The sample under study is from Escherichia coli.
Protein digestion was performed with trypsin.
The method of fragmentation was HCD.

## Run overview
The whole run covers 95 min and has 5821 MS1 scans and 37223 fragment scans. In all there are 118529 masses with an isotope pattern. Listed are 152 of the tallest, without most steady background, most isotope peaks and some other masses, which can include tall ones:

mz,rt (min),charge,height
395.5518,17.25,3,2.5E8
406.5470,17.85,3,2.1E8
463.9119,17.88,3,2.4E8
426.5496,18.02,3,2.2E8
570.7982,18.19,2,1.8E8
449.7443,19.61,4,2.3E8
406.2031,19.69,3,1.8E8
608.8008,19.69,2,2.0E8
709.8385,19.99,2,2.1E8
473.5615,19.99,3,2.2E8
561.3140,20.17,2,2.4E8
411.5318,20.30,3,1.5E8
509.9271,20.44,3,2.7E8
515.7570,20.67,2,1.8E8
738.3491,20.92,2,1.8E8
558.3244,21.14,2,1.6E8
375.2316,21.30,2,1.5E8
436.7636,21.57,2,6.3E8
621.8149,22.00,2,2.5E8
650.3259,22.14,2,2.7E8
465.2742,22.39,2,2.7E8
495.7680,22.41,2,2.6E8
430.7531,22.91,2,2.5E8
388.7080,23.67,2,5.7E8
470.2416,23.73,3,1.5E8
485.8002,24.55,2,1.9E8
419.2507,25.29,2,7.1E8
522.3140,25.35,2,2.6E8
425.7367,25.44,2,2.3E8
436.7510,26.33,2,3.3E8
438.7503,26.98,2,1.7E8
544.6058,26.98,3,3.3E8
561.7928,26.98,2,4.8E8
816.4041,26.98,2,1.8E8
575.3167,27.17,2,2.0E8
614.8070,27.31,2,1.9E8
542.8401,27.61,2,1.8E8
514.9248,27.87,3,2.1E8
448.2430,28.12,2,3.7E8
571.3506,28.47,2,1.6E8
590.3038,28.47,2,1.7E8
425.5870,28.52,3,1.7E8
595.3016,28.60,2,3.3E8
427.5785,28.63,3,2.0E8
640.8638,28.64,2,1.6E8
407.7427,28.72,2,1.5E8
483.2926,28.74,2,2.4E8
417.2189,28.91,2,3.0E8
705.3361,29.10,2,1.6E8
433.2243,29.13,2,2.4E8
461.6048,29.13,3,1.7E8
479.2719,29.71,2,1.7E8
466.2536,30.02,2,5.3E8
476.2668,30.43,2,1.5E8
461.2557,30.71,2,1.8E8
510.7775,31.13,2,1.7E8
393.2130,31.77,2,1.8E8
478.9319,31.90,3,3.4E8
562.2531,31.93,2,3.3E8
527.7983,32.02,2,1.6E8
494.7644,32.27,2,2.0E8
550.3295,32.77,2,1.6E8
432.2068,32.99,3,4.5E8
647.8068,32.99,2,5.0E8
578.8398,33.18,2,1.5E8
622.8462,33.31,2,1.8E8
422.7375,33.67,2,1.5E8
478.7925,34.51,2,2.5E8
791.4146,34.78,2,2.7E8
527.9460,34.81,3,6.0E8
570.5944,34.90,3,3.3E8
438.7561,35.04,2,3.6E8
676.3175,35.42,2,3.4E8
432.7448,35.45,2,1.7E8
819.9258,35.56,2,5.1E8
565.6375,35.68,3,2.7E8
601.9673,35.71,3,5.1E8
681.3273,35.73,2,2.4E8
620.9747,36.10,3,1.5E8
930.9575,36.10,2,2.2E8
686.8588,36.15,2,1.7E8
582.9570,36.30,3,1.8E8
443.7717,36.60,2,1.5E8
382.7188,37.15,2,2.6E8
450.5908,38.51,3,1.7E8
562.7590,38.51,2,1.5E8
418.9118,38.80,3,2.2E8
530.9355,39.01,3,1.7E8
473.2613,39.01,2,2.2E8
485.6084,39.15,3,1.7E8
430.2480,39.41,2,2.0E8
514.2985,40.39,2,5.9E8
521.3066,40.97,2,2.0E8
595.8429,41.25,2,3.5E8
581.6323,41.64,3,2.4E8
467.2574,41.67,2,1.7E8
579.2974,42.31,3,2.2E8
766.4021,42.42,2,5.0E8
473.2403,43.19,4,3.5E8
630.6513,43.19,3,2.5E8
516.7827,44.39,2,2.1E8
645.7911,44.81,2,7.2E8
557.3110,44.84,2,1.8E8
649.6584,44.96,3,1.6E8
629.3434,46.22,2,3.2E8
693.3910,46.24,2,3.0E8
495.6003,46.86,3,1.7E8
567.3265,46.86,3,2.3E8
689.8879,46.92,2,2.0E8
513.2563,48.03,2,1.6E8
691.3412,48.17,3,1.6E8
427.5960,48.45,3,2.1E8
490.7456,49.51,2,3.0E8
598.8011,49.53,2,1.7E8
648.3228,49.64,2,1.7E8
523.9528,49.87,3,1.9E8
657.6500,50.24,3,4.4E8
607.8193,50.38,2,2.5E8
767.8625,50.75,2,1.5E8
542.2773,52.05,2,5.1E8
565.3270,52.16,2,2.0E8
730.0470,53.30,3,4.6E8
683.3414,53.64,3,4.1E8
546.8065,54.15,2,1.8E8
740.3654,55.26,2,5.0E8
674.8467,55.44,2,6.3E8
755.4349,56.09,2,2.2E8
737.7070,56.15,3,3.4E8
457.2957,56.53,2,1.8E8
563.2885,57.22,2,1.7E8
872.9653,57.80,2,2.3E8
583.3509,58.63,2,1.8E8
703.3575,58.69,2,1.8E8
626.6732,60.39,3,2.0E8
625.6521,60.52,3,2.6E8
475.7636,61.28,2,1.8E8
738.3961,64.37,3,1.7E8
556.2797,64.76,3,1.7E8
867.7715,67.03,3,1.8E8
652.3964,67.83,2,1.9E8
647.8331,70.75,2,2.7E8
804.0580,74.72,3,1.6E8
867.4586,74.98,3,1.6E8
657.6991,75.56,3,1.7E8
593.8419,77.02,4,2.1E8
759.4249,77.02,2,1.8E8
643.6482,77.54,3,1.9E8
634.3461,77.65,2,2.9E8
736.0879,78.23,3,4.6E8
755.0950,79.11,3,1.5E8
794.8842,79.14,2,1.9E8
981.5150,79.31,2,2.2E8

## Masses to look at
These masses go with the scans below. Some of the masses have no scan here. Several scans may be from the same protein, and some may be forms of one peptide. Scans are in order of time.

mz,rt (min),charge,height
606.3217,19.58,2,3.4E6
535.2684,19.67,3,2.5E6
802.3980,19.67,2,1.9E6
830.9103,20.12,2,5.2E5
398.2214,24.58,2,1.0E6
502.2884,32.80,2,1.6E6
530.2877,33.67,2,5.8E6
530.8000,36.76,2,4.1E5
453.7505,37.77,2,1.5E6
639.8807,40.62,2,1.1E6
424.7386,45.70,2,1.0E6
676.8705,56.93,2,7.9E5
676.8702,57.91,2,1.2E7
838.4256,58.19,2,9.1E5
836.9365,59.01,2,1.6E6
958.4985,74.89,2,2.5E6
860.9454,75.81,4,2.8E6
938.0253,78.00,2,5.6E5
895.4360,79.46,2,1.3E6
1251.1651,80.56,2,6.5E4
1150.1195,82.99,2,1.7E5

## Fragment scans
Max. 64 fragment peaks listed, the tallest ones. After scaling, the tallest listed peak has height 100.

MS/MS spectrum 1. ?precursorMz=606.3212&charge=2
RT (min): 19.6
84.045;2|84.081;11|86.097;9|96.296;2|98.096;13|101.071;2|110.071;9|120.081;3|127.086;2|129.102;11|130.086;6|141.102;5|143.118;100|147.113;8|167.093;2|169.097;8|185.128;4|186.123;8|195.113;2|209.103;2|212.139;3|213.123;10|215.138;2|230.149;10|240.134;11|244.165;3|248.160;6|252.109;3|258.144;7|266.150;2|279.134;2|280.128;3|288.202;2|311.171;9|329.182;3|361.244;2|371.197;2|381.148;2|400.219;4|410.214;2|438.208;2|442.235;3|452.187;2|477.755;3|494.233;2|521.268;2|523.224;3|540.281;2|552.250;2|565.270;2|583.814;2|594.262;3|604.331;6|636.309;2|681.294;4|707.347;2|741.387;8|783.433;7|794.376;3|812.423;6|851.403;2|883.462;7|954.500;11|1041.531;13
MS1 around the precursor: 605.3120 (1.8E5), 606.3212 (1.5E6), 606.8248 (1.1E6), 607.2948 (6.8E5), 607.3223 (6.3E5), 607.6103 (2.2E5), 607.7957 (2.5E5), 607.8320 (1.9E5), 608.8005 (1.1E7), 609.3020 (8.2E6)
Assigned peaks: 143.118 [a(1)] | 1041.531 [y(10)] | 954.500 [y(9)] | 84.081 [K-NH3 immonium] | 129.102 [y(1)-H2O] | 240.134 [b(2)-H2O] | 230.149 [a(2)] | 311.171 [b(3)-H2O] | 110.071 [H immonium] | 86.097 [L/I immonium] | 741.387 [y(6)] | 147.113 [y(1)] | 258.144 [b(2)] | 883.462 [y(8)] | 812.423 [y(7)] | 248.160 [y(2)] | 130.086 [y(1)-NH3] | 604.331 [y(5)] | 400.219 [b(4)] | 477.755 [y(9)^2] | 329.182 [b(3)] | 442.235 [y(8)^2] | 252.109 [internal HN] | 215.138 [internal LT] | 521.268 [y(10)^2] | 851.403 [b(8)] | 381.148 [internal HNE] | 209.103 [internal AH] | 494.233 [internal HNEL] | 371.197 [y(6)^2] | 452.187 [internal AHNE] | 361.244 [y(3)] | 84.045 [E-H2O immonium]
Candidate peptides:
1. [Carbamidomethyl]-ISAAAHNELTK (prob. 85%)
2. none of these (prob. 15%)
Protein: Type II NADH:quinone oxidoreductase (ndh, P00393)

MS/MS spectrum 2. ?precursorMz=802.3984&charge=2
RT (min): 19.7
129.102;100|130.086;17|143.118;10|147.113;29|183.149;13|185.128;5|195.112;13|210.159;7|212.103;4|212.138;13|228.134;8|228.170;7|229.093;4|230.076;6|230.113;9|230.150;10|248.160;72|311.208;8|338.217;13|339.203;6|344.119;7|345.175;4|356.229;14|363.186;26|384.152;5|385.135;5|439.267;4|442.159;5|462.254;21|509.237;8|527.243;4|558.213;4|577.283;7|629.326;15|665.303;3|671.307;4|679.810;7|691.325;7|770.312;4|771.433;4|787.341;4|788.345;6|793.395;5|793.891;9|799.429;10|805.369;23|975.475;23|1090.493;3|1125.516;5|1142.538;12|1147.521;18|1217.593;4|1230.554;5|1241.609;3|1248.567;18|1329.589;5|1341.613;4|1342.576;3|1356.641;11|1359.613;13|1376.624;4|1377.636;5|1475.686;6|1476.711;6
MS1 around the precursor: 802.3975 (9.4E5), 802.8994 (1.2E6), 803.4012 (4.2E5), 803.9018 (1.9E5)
Assigned peaks: 129.102 [y(1)-H2O] | 248.160 [y(2)] | 147.113 [y(1)] | 363.186 [y(3)] | 975.475 [y(9)] | 805.369 [y(7)] | 462.254 [y(4)] | 1248.567 [y(12)] | 1147.521 [y(11)] | 130.086 [y(1)-NH3] | 629.326 [b(6)] | 356.229 [b(3)] | 338.217 [b(3)-H2O] | 1142.538 [b(11)] | 1356.641 [b(13)] | 230.150 [y(2)-H2O] | 799.429 [b(8)] | 230.113 [internal QT] | 793.891 [parent-NH3^2] | 228.134 [internal VQ] | 228.170 [b(2)] | 679.810 [y(13)-H2O^2] | 577.283 [y(5)] | 210.159 [b(2)-H2O] | 691.325 [y(6)] | 344.119 [internal NND] | 1475.686 [y(14)] | 339.203 [b(3)-NH3] | 230.076 [internal ND] | 788.345 [y(7)-NH3] | 1230.554 [y(12)-H2O] | 793.395 [parent-H2O^2] | 1377.636 [y(13) 13C] | 1125.516 [b(11)-NH3] | 229.093 [internal NN] | 771.433 [a(8)] | 345.175 [y(3)-H2O] | 439.267 [b(4)-H2O] | 212.103 [internal QT-H2O] | 1376.624 [y(13)] | 1241.609 [b(12)] | 1090.493 [y(10)]
Candidate peptides:
1. KVQTGDGINNDVDTK (prob. 99%)
Protein: Uncharacterized protein YbgS (ybgS, P0AAV6)

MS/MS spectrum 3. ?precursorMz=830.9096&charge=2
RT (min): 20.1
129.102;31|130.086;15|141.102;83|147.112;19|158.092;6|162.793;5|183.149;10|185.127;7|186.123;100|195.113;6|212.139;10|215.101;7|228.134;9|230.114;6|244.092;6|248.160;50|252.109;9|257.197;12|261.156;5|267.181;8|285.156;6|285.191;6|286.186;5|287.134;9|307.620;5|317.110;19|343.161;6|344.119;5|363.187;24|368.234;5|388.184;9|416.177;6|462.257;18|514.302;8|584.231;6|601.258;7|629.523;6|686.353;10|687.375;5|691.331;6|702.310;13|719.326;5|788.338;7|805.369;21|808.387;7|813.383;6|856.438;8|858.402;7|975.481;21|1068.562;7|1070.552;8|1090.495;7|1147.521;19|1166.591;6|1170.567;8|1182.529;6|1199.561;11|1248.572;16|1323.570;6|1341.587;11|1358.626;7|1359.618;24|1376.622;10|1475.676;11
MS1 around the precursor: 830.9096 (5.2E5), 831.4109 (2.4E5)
Relative to scan 2, this peptide measures about 57.02 Da heavier. Shared peaks include that scan's y(6), y(7), y(9), y(10), y(11), y(12), y(13) and y(14). Moved by the same mass: that scan's b(2) to 285.191, b(6) to 686.353, b(8) to 856.438, b(11) to 1199.561.
Assigned peaks: 186.123 [b(1)] | 248.160 [y(2)] | 129.102 [y(1)-H2O] | 1359.618 [y(13)-NH3] | 363.187 [y(3)] | 805.369 [y(7)] | 975.481 [y(9)] | 147.112 [y(1)] | 1147.521 [y(11)] | 462.257 [y(4)] | 1248.572 [y(12)] | 130.086 [y(1)-NH3] | 257.197 [a(2)] | 1475.676 [y(14)] | 1199.561 [b(11)] | 1376.622 [y(13)] | 686.353 [b(6)] | 287.134 [internal QTG] | 228.134 [internal VQ] | 514.302 [b(4)] | 267.181 [b(2)-H2O] | 856.438 [b(8)] | 1358.626 [y(13)-H2O] | 1090.495 [y(10)] | 788.338 [y(7)-NH3] | 215.101 [internal DV] | 230.114 [internal QT] | 1182.529 [b(11)-NH3] | 285.191 [b(2)] | 343.161 [internal GDGI] | 285.156 [internal GIN] | 691.331 [y(6)] | 344.119 [internal NND]
Candidate peptides:
1. [Carbamidomethyl]-KVQTGDGINNDVDTK (prob. 85%)
2. none of these (prob. 15%)
Protein: Uncharacterized protein YbgS (ybgS, P0AAV6)

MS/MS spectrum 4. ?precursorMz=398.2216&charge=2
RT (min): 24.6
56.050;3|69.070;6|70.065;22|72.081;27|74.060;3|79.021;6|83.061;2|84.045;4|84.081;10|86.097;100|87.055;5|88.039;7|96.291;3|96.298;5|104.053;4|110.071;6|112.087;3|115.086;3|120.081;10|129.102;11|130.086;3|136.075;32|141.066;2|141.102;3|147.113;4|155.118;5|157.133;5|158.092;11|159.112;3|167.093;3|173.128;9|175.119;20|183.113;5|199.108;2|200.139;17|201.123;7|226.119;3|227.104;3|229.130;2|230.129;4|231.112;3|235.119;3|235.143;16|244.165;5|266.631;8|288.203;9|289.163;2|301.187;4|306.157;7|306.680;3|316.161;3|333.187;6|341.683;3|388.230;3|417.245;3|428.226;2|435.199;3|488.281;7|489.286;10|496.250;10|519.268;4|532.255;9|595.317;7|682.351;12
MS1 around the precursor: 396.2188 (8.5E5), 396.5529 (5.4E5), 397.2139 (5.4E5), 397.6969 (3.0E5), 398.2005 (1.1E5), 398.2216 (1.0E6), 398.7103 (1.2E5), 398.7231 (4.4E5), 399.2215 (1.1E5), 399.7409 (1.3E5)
Assigned peaks: 86.097 [L/I immonium] | 136.075 [Y immonium] | 72.081 [V immonium] | 175.119 [y(1)] | 682.351 [y(6)] | 158.092 [y(1)-NH3] | 496.250 [y(4)] | 173.128 [a(2)] | 595.317 [y(5)] | 201.123 [b(2)] | 333.187 [y(3)] | 183.113 [b(2)-H2O] | 316.161 [y(3)-NH3] | 341.683 [y(6)^2] | 112.087 [R-NH3 immonium] | 229.130 [y(2)-NH3]
Candidate peptides:
1. ISVYSAR (prob. 99%)
Protein: Amidophosphoribosyltransferase (purF, P0AG16)

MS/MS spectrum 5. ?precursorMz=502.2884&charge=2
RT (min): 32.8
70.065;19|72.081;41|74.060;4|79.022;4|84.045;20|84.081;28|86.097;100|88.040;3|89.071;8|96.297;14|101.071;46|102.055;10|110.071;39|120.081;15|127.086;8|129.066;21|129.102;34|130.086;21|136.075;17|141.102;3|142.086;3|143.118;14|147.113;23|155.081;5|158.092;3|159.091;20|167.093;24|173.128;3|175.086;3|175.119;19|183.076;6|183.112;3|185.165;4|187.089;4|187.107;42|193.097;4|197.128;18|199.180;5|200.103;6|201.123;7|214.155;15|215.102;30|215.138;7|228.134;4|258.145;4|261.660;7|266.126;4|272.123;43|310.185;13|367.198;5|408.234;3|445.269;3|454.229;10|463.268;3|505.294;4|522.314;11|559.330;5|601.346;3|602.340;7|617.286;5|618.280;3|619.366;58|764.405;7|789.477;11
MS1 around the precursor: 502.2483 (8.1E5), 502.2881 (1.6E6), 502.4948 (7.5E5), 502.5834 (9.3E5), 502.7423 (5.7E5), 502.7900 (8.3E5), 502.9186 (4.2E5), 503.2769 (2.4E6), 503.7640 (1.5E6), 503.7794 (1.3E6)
Assigned peaks: 86.097 [L/I immonium] | 619.366 [y(5)] | 272.123 [b(3)] | 187.107 [a(2)] | 72.081 [V immonium] | 110.071 [H immonium] | 215.102 [b(2)] | 70.065 [P immonium] | 175.119 [y(1)] | 310.185 [y(5)^2] | 522.314 [y(4)] | 789.477 [y(7)] | 261.660 [y(4)^2] | 602.340 [y(5)-NH3] | 367.198 [b(4)-H2O] | 408.234 [y(3)-NH3] | 88.040 [a(1)] | 158.092 [y(1)-NH3]
Candidate peptides:
1. DVGIPPHLR (prob. 99%)
Protein: Lactaldehyde reductase (fucO, P0A9S2)

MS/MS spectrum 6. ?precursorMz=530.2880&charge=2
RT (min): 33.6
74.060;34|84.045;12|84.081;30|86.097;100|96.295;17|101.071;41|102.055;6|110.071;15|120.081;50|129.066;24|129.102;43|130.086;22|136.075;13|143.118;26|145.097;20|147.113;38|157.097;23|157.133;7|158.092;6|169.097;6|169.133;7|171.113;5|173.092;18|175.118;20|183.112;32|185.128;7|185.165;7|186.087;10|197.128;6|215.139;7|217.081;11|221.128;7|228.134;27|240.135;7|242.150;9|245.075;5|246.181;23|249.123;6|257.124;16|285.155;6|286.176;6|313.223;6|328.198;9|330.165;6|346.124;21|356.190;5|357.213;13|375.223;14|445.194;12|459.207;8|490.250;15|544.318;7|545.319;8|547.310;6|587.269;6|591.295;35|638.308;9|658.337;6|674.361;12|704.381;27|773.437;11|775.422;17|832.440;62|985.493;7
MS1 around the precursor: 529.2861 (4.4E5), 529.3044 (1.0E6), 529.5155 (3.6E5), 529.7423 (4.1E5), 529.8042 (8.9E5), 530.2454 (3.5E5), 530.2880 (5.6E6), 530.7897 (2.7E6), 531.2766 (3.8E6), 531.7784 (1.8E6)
Assigned peaks: 86.097 [L/I immonium] | 832.440 [y(8)] | 129.102 [y(1)-H2O] | 101.071 [a(2)] | 147.113 [y(1)] | 591.295 [y(5)] | 74.060 [T immonium] | 84.081 [K-NH3 immonium] | 228.134 [b(3)] | 704.381 [y(6)] | 143.118 [internal AV-CO] | 129.066 [b(2)] | 157.097 [internal VG] | 246.181 [y(2)] | 130.086 [y(1)-NH3] | 346.124 [internal TDE] | 775.422 [y(7)] | 490.250 [y(4)] | 375.223 [y(3)] | 357.213 [y(3)-H2O] | 84.045 [E-H2O immonium] | 445.194 [internal TDEV] | 217.081 [internal TD] | 328.198 [a(5)] | 242.150 [internal GAL] | 459.207 [internal LTDE] | 215.139 [internal LT] | 185.128 [internal AL] | 157.133 [internal AL-CO] | 286.176 [internal ALT] | 197.128 [internal LT-H2O] | 102.055 [E immonium] | 285.155 [b(4)] | 330.165 [internal LTD] | 356.190 [b(5)] | 245.075 [internal DE] | 171.113 [internal AV]
Candidate peptides:
1. GAVGALTDEVK (prob. 99%)
Protein: Lactaldehyde reductase (fucO, P0A9S2)

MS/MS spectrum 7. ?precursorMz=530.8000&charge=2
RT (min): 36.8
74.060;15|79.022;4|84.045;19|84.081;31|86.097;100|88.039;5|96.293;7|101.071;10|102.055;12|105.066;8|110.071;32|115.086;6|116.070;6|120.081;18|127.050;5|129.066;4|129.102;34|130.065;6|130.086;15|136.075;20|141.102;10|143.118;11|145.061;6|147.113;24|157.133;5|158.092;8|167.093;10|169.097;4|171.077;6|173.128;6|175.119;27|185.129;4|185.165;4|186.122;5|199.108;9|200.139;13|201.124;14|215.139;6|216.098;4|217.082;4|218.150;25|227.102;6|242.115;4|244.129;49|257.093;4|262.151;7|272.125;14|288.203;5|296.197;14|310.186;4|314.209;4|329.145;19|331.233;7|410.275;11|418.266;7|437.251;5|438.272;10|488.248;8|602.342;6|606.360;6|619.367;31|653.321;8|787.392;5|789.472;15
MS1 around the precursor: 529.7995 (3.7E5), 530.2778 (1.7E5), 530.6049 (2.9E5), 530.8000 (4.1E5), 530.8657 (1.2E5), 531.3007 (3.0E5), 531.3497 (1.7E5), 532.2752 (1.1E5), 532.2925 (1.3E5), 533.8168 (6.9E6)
Assigned peaks: 86.097 [L/I immonium] | 244.129 [a(2)] | 110.071 [H immonium] | 619.367 [y(5)] | 175.119 [y(1)] | 329.145 [b(3)] | 789.472 [y(7)] | 272.125 [b(2)] | 158.092 [y(1)-NH3] | 145.061 [a(1)] | 602.342 [y(5)-NH3] | 88.039 [D immonium] | 288.203 [y(2)] | 310.186 [y(5)^2]
Candidate peptides:
1. [Carbamidomethyl]-DVGIPPHLR (prob. 45%)
2. D[Carbamidomethyl]VGIPPHLR (prob. 5%)
3. none of these (prob. 50%)
The fragments leave the site open.
Protein: Lactaldehyde reductase (fucO, P0A9S2), if the peptide is right

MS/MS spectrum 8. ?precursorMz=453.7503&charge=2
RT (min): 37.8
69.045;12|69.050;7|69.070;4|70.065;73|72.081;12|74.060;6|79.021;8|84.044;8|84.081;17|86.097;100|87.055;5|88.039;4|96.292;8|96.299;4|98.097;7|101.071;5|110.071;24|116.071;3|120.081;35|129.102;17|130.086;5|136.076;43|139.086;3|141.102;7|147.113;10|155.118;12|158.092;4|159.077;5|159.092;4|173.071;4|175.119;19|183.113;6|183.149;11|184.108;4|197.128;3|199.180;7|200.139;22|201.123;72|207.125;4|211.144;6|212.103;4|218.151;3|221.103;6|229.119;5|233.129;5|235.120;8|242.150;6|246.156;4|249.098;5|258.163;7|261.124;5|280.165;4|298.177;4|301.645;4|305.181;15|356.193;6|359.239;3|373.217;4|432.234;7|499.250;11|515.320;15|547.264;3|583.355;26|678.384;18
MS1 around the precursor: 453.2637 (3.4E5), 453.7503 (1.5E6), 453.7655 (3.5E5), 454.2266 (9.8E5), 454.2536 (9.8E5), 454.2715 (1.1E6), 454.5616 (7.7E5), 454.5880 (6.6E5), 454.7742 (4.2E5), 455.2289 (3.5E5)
Assigned peaks: 86.097 [L/I immonium] | 70.065 [P immonium] | 201.123 [a(2)] | 136.076 [Y immonium] | 200.139 [y(2)-H2O] | 678.384 [y(6)] | 129.102 [y(1)-H2O] | 84.081 [K-NH3 immonium] | 305.181 [y(3)] | 515.320 [y(5)] | 183.149 [internal PI-CO] | 147.113 [y(1)] | 258.163 [y(5)^2] | 211.144 [internal PI] | 159.077 [internal SA] | 229.119 [b(2)] | 130.086 [y(1)-NH3] | 233.129 [internal YP-CO] | 261.124 [internal YP] | 88.039 [a(1)] | 280.165 [internal PIS-H2O] | 298.177 [internal PIS] | 218.151 [y(2)]
Candidate peptides:
1. DIYPISAK (prob. 99%)
Protein: LPS-assembly lipoprotein LptE (lptE, P0ADC1)

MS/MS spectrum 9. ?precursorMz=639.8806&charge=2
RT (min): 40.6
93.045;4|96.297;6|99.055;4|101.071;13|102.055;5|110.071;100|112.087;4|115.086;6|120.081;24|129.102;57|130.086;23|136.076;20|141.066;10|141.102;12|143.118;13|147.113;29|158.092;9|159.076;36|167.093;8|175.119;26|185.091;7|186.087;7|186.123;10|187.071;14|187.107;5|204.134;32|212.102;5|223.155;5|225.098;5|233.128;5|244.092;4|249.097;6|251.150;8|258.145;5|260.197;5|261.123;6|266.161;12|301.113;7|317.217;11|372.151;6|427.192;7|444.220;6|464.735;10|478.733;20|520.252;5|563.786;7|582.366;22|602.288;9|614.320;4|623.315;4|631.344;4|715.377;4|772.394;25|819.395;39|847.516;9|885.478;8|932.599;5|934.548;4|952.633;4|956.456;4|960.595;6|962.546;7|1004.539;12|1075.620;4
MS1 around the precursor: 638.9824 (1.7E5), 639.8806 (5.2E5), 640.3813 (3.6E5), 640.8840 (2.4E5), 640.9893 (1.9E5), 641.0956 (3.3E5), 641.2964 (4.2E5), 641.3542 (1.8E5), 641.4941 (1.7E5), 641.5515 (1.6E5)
Assigned peaks: 129.102 [y(1)-H2O] | 204.134 [y(2)] | 147.113 [y(1)] | 130.086 [y(1)-NH3] | 582.366 [y(11)^2] | 317.217 [y(3)] | 186.123 [y(2)-H2O] | 962.546 [b(9)] | 185.091 [a(2)] | 187.107 [y(2)-NH3] | 112.087 [R-NH3 immonium] | 934.548 [a(9)] | 952.633 [y(9)] | 1075.620 [b(10)]
Candidate peptides:
1. DPNGIRPLVLGK (prob. 90%)
Protein: Amidophosphoribosyltransferase (purF, P0AG16)

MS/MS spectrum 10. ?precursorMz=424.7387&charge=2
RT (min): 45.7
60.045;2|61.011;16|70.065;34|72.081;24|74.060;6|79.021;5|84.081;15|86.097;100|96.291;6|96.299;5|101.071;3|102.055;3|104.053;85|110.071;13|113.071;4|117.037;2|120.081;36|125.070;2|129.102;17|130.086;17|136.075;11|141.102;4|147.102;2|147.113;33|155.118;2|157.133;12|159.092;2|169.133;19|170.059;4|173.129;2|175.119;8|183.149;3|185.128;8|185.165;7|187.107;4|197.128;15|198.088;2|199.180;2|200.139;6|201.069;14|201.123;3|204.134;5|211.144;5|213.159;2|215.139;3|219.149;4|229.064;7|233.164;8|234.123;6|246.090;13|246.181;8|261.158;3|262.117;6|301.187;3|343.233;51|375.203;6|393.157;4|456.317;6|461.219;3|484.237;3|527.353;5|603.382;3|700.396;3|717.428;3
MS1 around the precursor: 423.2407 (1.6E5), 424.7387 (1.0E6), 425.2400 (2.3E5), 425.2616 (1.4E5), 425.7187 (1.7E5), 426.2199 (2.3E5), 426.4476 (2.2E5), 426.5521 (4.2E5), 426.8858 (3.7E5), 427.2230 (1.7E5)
Assigned peaks: 86.097 [L/I immonium] | 104.053 [M immonium] | 343.233 [y(3)] | 120.081 [F immonium] | 70.065 [P immonium] | 147.113 [y(1)] | 72.081 [V immonium] | 169.133 [internal PV-CO] | 130.086 [y(1)-NH3] | 129.102 [y(1)-H2O] | 197.128 [internal PV] | 84.081 [K-NH3 immonium] | 246.090 [b(2)] | 246.181 [y(2)] | 233.164 [internal FL-CO] | 229.064 [b(2)-NH3] | 262.117 [internal NF] | 456.317 [y(4)] | 234.123 [internal NF-CO] | 375.203 [internal NFL] | 211.144 [internal LP] | 393.157 [b(3)] | 183.149 [internal LP-CO] | 717.428 [y(6)] | 700.396 [y(6)-NH3] | 603.382 [y(5)] | 261.158 [internal FL]
Candidate peptides:
1. MNFLPVK (prob. 99%)
Protein: Maltose/maltodextrin import ATP-binding protein MalK (malK, P68188)

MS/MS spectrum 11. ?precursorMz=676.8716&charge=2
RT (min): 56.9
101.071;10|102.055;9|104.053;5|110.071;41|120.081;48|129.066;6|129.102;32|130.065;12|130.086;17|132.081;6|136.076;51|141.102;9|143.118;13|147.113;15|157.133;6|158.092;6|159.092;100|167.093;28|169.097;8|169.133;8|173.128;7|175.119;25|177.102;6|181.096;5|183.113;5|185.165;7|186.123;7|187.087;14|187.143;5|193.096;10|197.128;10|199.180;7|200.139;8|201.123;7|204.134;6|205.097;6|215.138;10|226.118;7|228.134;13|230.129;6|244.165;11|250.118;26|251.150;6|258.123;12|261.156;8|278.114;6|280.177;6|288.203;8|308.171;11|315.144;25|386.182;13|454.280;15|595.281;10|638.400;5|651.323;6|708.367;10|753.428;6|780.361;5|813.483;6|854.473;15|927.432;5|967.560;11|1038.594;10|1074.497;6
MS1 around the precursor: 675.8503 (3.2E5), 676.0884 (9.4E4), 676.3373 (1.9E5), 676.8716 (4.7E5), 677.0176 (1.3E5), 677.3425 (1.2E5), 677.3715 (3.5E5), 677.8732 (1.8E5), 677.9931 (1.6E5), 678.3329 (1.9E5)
Assigned peaks: 159.092 [W immonium] | 110.071 [H immonium] | 129.102 [y(1)-H2O] | 315.144 [b(3)] | 130.086 [y(1)-NH3] | 854.473 [y(7)] | 147.113 [y(1)] | 454.280 [y(3)] | 386.182 [b(4)] | 967.560 [y(8)] | 101.071 [a(2)] | 1038.594 [y(9)] | 129.066 [b(2)] | 753.428 [y(6)] | 638.400 [y(5)]
Candidate peptides:
1. GAWALTDALH[Carbamidomethyl]IK (prob. 75%)
2. none of these (prob. 25%)
Protein: Lactaldehyde reductase (fucO, P0A9S2), if the peptide is right

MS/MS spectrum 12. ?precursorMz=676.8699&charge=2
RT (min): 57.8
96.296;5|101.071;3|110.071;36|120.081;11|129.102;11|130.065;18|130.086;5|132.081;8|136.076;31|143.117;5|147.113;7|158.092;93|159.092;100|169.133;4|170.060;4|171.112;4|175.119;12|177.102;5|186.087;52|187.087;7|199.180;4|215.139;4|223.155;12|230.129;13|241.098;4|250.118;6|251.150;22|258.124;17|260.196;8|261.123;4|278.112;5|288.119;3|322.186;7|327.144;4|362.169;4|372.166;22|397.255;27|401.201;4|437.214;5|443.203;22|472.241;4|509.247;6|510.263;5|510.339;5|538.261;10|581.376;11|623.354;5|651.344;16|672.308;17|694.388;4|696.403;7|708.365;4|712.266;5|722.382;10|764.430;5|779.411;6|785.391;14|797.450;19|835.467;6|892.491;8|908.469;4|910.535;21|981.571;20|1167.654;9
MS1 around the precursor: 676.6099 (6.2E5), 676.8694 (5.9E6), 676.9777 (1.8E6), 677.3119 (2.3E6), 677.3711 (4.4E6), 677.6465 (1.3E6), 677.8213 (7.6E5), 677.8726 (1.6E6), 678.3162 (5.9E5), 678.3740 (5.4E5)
Assigned peaks: 159.092 [W immonium] | 158.092 [a(2)] | 186.087 [b(2)] | 110.071 [H immonium] | 397.255 [y(3)] | 372.166 [b(3)] | 251.150 [internal LH] | 443.203 [b(4)] | 910.535 [y(8)] | 981.571 [y(9)] | 797.450 [y(7)] | 258.124 [internal AW] | 230.129 [internal AW-CO] | 223.155 [internal LH-CO] | 129.102 [y(1)-H2O] | 581.376 [y(5)] | 1167.654 [y(10)] | 260.196 [y(2)] | 147.113 [y(1)] | 696.403 [y(6)] | 322.186 [internal ALH] | 510.339 [y(4)] | 130.086 [y(1)-NH3] | 437.214 [internal DALH] | 401.201 [internal ALTD] | 215.139 [internal LT] | 288.119 [internal TDA]
Candidate peptides:
1. [Carbamidomethyl]-GAWALTDALHIK (prob. 70%)
2. none of these (prob. 30%)
Protein: Lactaldehyde reductase (fucO, P0A9S2), if the peptide is right

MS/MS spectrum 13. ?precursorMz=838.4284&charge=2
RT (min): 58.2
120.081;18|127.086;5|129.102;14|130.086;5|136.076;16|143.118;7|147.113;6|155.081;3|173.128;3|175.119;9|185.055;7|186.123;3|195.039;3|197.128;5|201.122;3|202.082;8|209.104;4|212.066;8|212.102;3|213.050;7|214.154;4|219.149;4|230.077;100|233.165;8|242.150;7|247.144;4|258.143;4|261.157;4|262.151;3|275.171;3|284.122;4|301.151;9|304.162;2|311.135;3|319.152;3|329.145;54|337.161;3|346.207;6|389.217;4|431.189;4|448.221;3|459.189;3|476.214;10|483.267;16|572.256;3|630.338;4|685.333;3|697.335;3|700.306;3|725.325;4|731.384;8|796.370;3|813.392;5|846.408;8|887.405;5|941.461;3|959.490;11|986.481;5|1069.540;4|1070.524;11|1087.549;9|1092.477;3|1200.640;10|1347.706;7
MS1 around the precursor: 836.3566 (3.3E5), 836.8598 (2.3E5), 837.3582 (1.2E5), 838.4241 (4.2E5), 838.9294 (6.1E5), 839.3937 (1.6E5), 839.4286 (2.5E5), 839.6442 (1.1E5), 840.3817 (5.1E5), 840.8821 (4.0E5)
Assigned peaks: 230.077 [b(2)] | 329.145 [b(3)] | 120.081 [F immonium] | 483.267 [y(4)] | 129.102 [y(1)-H2O] | 959.490 [y(8)] | 1070.524 [y(9)-NH3] | 476.214 [b(4)] | 1200.640 [y(10)] | 1087.549 [y(9)] | 301.151 [a(3)] | 846.408 [y(7)] | 233.165 [internal FI-CO] | 202.082 [a(2)] | 731.384 [y(6)] | 212.066 [b(2)-H2O] | 242.150 [internal IQ] | 1347.706 [y(11)] | 213.050 [b(2)-NH3] | 147.113 [y(1)] | 346.207 [y(3)] | 130.086 [y(1)-NH3] | 630.338 [y(5)] | 247.144 [internal VF] | 258.143 [y(2)-NH3] | 389.217 [internal FIQ] | 209.104 [internal HA] | 261.157 [internal FI] | 214.154 [internal IQ-CO] | 1069.540 [y(9)-H2O] | 219.149 [internal VF-CO] | 275.171 [y(2)] | 337.161 [internal HAQ] | 311.135 [b(3)-H2O] | 448.221 [a(4)] | 459.189 [b(4)-NH3]
Candidate peptides:
1. DNVFIQLDTFHAQK (prob. 99%)
Protein: 2-oxo-tetronate isomerase (otnI, Q46891)

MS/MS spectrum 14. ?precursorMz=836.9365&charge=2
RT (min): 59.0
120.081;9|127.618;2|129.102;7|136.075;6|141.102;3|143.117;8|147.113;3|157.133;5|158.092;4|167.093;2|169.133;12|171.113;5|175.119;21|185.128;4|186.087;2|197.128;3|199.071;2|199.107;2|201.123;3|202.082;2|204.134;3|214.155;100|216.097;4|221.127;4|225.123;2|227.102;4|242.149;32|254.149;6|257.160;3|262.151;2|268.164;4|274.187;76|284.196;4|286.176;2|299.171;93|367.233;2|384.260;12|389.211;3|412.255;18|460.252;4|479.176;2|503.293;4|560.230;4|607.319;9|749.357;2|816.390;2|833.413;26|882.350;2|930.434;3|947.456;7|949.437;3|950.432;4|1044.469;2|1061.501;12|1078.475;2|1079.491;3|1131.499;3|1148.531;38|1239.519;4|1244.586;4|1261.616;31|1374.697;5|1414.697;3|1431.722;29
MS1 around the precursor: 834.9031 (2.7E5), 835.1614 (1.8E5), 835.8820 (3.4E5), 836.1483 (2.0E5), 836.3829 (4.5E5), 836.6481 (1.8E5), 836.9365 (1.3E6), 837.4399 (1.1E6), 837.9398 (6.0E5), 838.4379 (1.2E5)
Assigned peaks: 214.155 [a(2)] | 299.171 [b(3)] | 274.187 [y(2)] | 1148.531 [y(10)] | 242.149 [b(2)] | 1261.616 [y(11)] | 1431.722 [y(13)] | 833.413 [y(7)] | 175.119 [y(1)] | 412.255 [b(4)] | 384.260 [a(4)] | 1061.501 [y(9)] | 120.081 [F immonium] | 607.319 [y(5)] | 143.117 [internal IG-CO] | 947.456 [y(8)] | 171.113 [internal IG] | 1374.697 [y(12)] | 460.252 [y(4)] | 560.230 [internal PEFAD] | 158.092 [y(1)-NH3] | 284.196 [internal IGI] | 1244.586 [y(11)-NH3] | 227.102 [internal PE] | 389.211 [y(3)] | 1414.697 [y(13)-NH3] | 201.123 [internal IS] | 930.434 [y(8)-NH3] | 1131.499 [y(10)-NH3] | 257.160 [y(2)-NH3] | 816.390 [y(7)-NH3] | 202.082 [internal SN] | 1044.469 [y(9)-NH3] | 199.107 [internal PE-CO]
Candidate peptides:
1. [Carbamidomethyl]-AIGIISNNPEFADVR (prob. 70%)
2. none of these (prob. 30%)
Protein: Lactaldehyde reductase (fucO, P0A9S2), if the peptide is right

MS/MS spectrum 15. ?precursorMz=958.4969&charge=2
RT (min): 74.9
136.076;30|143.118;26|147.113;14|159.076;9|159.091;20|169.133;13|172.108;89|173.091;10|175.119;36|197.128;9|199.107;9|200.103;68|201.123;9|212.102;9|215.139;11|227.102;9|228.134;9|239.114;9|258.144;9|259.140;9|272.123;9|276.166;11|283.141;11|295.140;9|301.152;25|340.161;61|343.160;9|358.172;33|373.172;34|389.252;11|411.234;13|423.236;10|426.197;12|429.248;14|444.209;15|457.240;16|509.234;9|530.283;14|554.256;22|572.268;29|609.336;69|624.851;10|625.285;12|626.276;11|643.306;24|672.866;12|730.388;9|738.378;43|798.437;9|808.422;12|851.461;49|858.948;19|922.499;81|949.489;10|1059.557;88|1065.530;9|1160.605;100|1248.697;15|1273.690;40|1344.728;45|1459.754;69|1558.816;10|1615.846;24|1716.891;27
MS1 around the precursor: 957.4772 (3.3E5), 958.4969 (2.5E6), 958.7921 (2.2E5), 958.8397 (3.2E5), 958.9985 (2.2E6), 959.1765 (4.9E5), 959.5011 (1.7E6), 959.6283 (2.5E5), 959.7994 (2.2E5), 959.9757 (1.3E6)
Assigned peaks: 1160.605 [y(10)] | 172.108 [a(2)] | 1059.557 [y(9)] | 922.499 [y(8)] | 609.336 [y(5)] | 1459.754 [y(13)] | 200.103 [b(2)] | 340.161 [b(4)-H2O] | 851.461 [y(7)] | 1344.728 [y(12)] | 738.378 [y(6)] | 1273.690 [y(11)] | 175.119 [y(1)] | 373.172 [internal TGVD] | 358.172 [b(4)] | 136.076 [Y immonium] | 572.268 [b(6)] | 1716.891 [y(16)] | 301.152 [b(3)] | 1615.846 [y(15)] | 643.306 [b(7)] | 554.256 [b(6)-H2O] | 858.948 [y(16)^2] | 457.240 [b(5)] | 429.248 [a(5)] | 530.283 [y(9)^2] | 672.866 [y(12)^2] | 808.422 [y(15)^2] | 276.166 [y(2)] | 215.139 [internal LT] | 389.252 [y(3)] | 283.141 [b(3)-H2O] | 949.489 [parent-H2O^2] | 173.091 [internal AT] | 1558.816 [y(14)] | 423.236 [internal ALTH] | 197.128 [internal LT-H2O] | 1065.530 [b(11)] | 239.114 [internal TH] | 159.076 [internal TG] | 343.160 [internal GVDA] | 272.123 [internal GVD] | 258.144 [internal TGV] | 259.140 [y(2)-NH3]
Candidate peptides:
1. [Carbamidomethyl]-AATGVDALTHAIEGYITR (prob. 60%)
2. none of these (prob. 40%)
Protein: Lactaldehyde reductase (fucO, P0A9S2), if the peptide is right

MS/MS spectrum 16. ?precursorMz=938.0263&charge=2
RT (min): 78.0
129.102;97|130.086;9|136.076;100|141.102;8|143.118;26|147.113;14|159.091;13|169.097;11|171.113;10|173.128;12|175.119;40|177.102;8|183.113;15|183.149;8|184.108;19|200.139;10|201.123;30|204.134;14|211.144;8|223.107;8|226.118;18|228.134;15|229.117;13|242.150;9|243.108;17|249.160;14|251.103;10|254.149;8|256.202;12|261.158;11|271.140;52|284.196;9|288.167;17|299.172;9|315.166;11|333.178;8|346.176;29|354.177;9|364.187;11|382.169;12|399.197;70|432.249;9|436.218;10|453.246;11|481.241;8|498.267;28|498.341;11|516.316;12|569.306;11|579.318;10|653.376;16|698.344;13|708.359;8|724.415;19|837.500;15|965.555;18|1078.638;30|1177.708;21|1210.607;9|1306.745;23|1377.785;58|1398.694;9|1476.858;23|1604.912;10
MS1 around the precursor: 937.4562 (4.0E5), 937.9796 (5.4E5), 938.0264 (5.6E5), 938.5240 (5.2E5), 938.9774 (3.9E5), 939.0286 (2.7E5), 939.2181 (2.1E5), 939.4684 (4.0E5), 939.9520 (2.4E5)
Assigned peaks: 129.102 [a(1)] | 399.197 [b(3)] | 1377.785 [y(12)] | 271.140 [b(2)] | 175.119 [y(1)] | 1078.638 [y(9)] | 201.123 [internal EV-CO] | 498.267 [b(4)] | 143.118 [internal VA-CO] | 1476.858 [y(13)] | 1306.745 [y(11)] | 1177.708 [y(10)] | 724.415 [y(6)] | 965.555 [y(8)] | 243.108 [internal NQ] | 653.376 [y(5)] | 837.500 [y(7)] | 228.134 [internal QV] | 698.344 [b(6)] | 229.117 [internal EV] | 516.316 [y(4)] | 382.169 [b(3)-NH3] | 569.306 [b(5)] | 1604.912 [y(14)] | 171.113 [internal VA] | 200.139 [internal QV-CO] | 242.150 [internal LQ] | 299.172 [internal QVA] | 481.241 [b(4)-NH3]
Candidate peptides:
1. [Carbamidomethyl]-VNQVAEVLQLAHLLDR (prob. 70%)
2. none of these (prob. 30%)
Protein: Maltose/maltodextrin import ATP-binding protein MalK (malK, P68188), if the peptide is right

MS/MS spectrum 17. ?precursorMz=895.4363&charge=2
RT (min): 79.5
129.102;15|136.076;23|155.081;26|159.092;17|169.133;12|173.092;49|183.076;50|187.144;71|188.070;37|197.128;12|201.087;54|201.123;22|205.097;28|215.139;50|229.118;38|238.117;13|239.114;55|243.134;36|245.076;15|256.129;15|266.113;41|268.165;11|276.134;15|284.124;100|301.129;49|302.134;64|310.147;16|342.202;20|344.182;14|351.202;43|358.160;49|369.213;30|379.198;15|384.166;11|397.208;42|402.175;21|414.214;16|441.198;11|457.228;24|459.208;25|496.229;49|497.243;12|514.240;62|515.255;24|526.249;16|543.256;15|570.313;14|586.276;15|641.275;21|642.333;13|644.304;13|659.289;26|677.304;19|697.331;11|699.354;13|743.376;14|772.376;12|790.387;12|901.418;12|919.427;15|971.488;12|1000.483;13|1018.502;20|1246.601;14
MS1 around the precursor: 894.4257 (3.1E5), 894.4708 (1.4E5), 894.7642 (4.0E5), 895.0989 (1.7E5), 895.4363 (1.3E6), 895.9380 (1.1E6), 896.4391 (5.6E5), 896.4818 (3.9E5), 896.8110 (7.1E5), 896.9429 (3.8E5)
Assigned peaks: 284.124 [b(3)-H2O] | 187.144 [internal TL-CO] | 302.134 [b(3)] | 514.240 [y(4)] | 239.114 [internal HT] | 201.087 [b(2)] | 183.076 [b(2)-H2O] | 215.139 [internal TL] | 301.129 [internal YH] | 496.229 [y(4)-H2O] | 173.092 [a(2)] | 358.160 [internal LED] | 397.208 [b(4)-H2O] | 229.118 [internal DI] | 243.134 [internal LE] | 205.097 [y(1)] | 659.289 [b(6)] | 459.208 [internal TLED] | 457.228 [internal EDIV] | 136.076 [Y immonium] | 201.123 [internal DI-CO] | 402.175 [internal YHT] | 641.275 [b(6)-H2O] | 342.202 [internal IVE] | 1018.502 [y(8)] | 677.304 [y(5)] | 159.092 [W immonium] | 414.214 [internal LYH] | 526.249 [b(5)-H2O] | 276.134 [y(2)] | 919.427 [y(7)] | 543.256 [internal ELYH] | 245.076 [internal ED] | 1246.601 [y(10)] | 344.182 [internal TLE] | 1000.483 [b(9)] | 790.387 [y(6)] | 901.418 [y(7)-H2O] | 197.128 [internal TL-H2O] | 772.376 [b(7)] | 384.166 [internal YHT-H2O]
Candidate peptides:
1. EATLEDIVELYHTAW (prob. 99%)
Protein: Lactaldehyde reductase (fucO, P0A9S2)

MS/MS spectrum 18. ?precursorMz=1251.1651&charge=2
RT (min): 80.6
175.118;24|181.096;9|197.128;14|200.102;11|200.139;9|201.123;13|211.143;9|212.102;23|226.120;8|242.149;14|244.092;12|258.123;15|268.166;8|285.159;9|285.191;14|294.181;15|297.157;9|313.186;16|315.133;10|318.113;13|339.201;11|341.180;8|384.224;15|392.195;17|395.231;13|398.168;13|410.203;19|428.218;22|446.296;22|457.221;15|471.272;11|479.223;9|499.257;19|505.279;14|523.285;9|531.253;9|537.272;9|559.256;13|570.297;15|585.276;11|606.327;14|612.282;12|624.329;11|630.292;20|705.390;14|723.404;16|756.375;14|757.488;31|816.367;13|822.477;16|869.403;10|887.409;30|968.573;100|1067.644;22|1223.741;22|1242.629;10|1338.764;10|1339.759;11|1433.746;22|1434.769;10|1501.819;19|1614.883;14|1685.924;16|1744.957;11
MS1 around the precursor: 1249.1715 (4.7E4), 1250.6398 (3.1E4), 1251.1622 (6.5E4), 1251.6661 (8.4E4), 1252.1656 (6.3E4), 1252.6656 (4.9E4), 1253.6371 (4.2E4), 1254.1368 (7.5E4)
Assigned peaks: 968.573 [y(9)] | 757.488 [y(7)] | 887.409 [b(9)] | 1223.741 [y(12)] | 446.296 [y(4)] | 1067.644 [y(10)] | 630.292 [b(7)] | 1501.819 [y(14)] | 410.203 [internal PNPT] | 1685.924 [y(16)] | 313.186 [internal AAGL] | 1614.883 [y(15)] | 242.149 [internal AGL] | 318.113 [b(3)] | 816.367 [b(8)] | 559.256 [b(6)] | 612.282 [b(7)-H2O] | 200.102 [internal AAG] | 1339.759 [y(13) 13C] | 869.403 [b(9)-H2O] | 1338.764 [y(13)] | 1242.629 [parent-NH3^2] | 523.285 [internal PNPTI]
Candidate peptides:
1. MDAAGLAWAIYDGVVPNPTITVVK (prob. 99%)
Protein: Lactaldehyde reductase (fucO, P0A9S2)

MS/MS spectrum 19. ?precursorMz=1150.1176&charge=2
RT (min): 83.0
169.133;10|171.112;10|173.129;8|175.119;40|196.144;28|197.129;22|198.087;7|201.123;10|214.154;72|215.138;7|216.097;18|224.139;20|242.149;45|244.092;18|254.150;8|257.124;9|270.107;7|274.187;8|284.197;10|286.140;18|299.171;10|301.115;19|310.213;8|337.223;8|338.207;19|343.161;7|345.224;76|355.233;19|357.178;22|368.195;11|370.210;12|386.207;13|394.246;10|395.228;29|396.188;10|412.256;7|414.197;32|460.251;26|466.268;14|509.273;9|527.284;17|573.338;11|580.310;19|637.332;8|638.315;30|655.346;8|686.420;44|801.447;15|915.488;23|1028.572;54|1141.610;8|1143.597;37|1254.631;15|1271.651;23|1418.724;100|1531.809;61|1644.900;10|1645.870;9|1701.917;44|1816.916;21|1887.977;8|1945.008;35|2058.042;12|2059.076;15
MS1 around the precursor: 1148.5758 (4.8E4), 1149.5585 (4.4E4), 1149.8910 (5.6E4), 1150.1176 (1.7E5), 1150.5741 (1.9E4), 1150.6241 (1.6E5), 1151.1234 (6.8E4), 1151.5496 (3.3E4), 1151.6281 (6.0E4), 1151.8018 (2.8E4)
Assigned peaks: 1418.724 [y(12)] | 345.224 [y(3)] | 214.154 [a(2)] | 1531.809 [y(13)] | 1028.572 [b(10)] | 242.149 [b(2)] | 1701.917 [y(15)] | 686.420 [y(6)] | 175.119 [y(1)] | 1143.597 [y(10)] | 1945.008 [y(18)] | 638.315 [b(7)-NH3] | 395.228 [b(4)-NH3] | 460.251 [y(4)] | 915.488 [y(8)] | 1271.651 [b(12)] | 357.178 [internal QDL] | 224.139 [b(2)-H2O] | 301.115 [internal GADG] | 338.207 [b(3)-NH3] | 580.310 [b(6)-H2O] | 355.233 [b(3)] | 216.097 [internal QD-CO] | 244.092 [internal QD] | 286.140 [internal DGL] | 801.447 [y(7)] | 1254.631 [b(12)-NH3] | 466.268 [b(5)-NH3] | 573.338 [y(5)] | 171.112 [internal IG] | 1644.900 [y(14)] | 394.246 [b(4)-H2O] | 284.197 [internal IIG] | 637.332 [b(7)-H2O] | 337.223 [b(3)-H2O] | 1887.977 [y(17)] | 655.346 [b(7)] | 274.187 [y(2)] | 1141.610 [parent-NH3^2] | 343.161 [internal DLN] | 412.256 [b(4)]
Candidate peptides:
1. QIIGADGLIFQDLNDLIDAVR (prob. 99%)
Protein: Amidophosphoribosyltransferase (purF, P0AG16)

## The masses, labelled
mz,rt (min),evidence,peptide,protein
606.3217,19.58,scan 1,[Carbamidomethyl]-ISAAAHNELTK,ndh
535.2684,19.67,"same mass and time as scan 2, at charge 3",KVQTGDGINNDVDTK,ybgS
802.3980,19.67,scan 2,KVQTGDGINNDVDTK,ybgS
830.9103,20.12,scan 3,[Carbamidomethyl]-KVQTGDGINNDVDTK,ybgS
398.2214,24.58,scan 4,ISVYSAR,purF
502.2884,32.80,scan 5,DVGIPPHLR,fucO
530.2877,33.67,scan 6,GAVGALTDEVK,fucO
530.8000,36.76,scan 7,[Carbamidomethyl]-DVGIPPHLR (only a guess),"fucO, if the peptide is right"
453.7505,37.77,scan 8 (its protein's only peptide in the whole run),DIYPISAK,lptE (rests on one peptide)
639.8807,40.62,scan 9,DPNGIRPLVLGK,purF
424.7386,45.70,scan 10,MNFLPVK,malK
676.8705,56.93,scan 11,GAWALTDALH[Carbamidomethyl]IK (uncertain),"fucO, if the peptide is right"
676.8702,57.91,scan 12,[Carbamidomethyl]-GAWALTDALHIK (uncertain),"fucO, if the peptide is right"
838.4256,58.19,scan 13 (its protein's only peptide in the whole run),DNVFIQLDTFHAQK,otnI (rests on one peptide)
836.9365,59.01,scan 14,[Carbamidomethyl]-AIGIISNNPEFADVR (uncertain),"fucO, if the peptide is right"
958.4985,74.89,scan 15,[Carbamidomethyl]-AATGVDALTHAIEGYITR (uncertain),"fucO, if the peptide is right"
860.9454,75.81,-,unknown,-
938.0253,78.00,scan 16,[Carbamidomethyl]-VNQVAEVLQLAHLLDR (uncertain),"malK, if the peptide is right"
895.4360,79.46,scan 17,EATLEDIVELYHTAW,fucO
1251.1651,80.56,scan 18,MDAAGLAWAIYDGVVPNPTITVVK,fucO
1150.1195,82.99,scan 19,QIIGADGLIFQDLNDLIDAVR,purF

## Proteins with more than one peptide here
- Scans 4, 9 and 19: 3 peptides of Amidophosphoribosyltransferase (purF, P0AG16). These scans cover residues 184-195, 270-276 and 428-448 of its 505 residues.
- Scans 5, 6, 17 and 18: 4 peptides of Lactaldehyde reductase (fucO, P0A9S2). These scans cover residues 16-26, 54-77, 332-340 and 368-382 of its 382 residues. Scans 7, 11, 12, 14 and 15 may belong here too.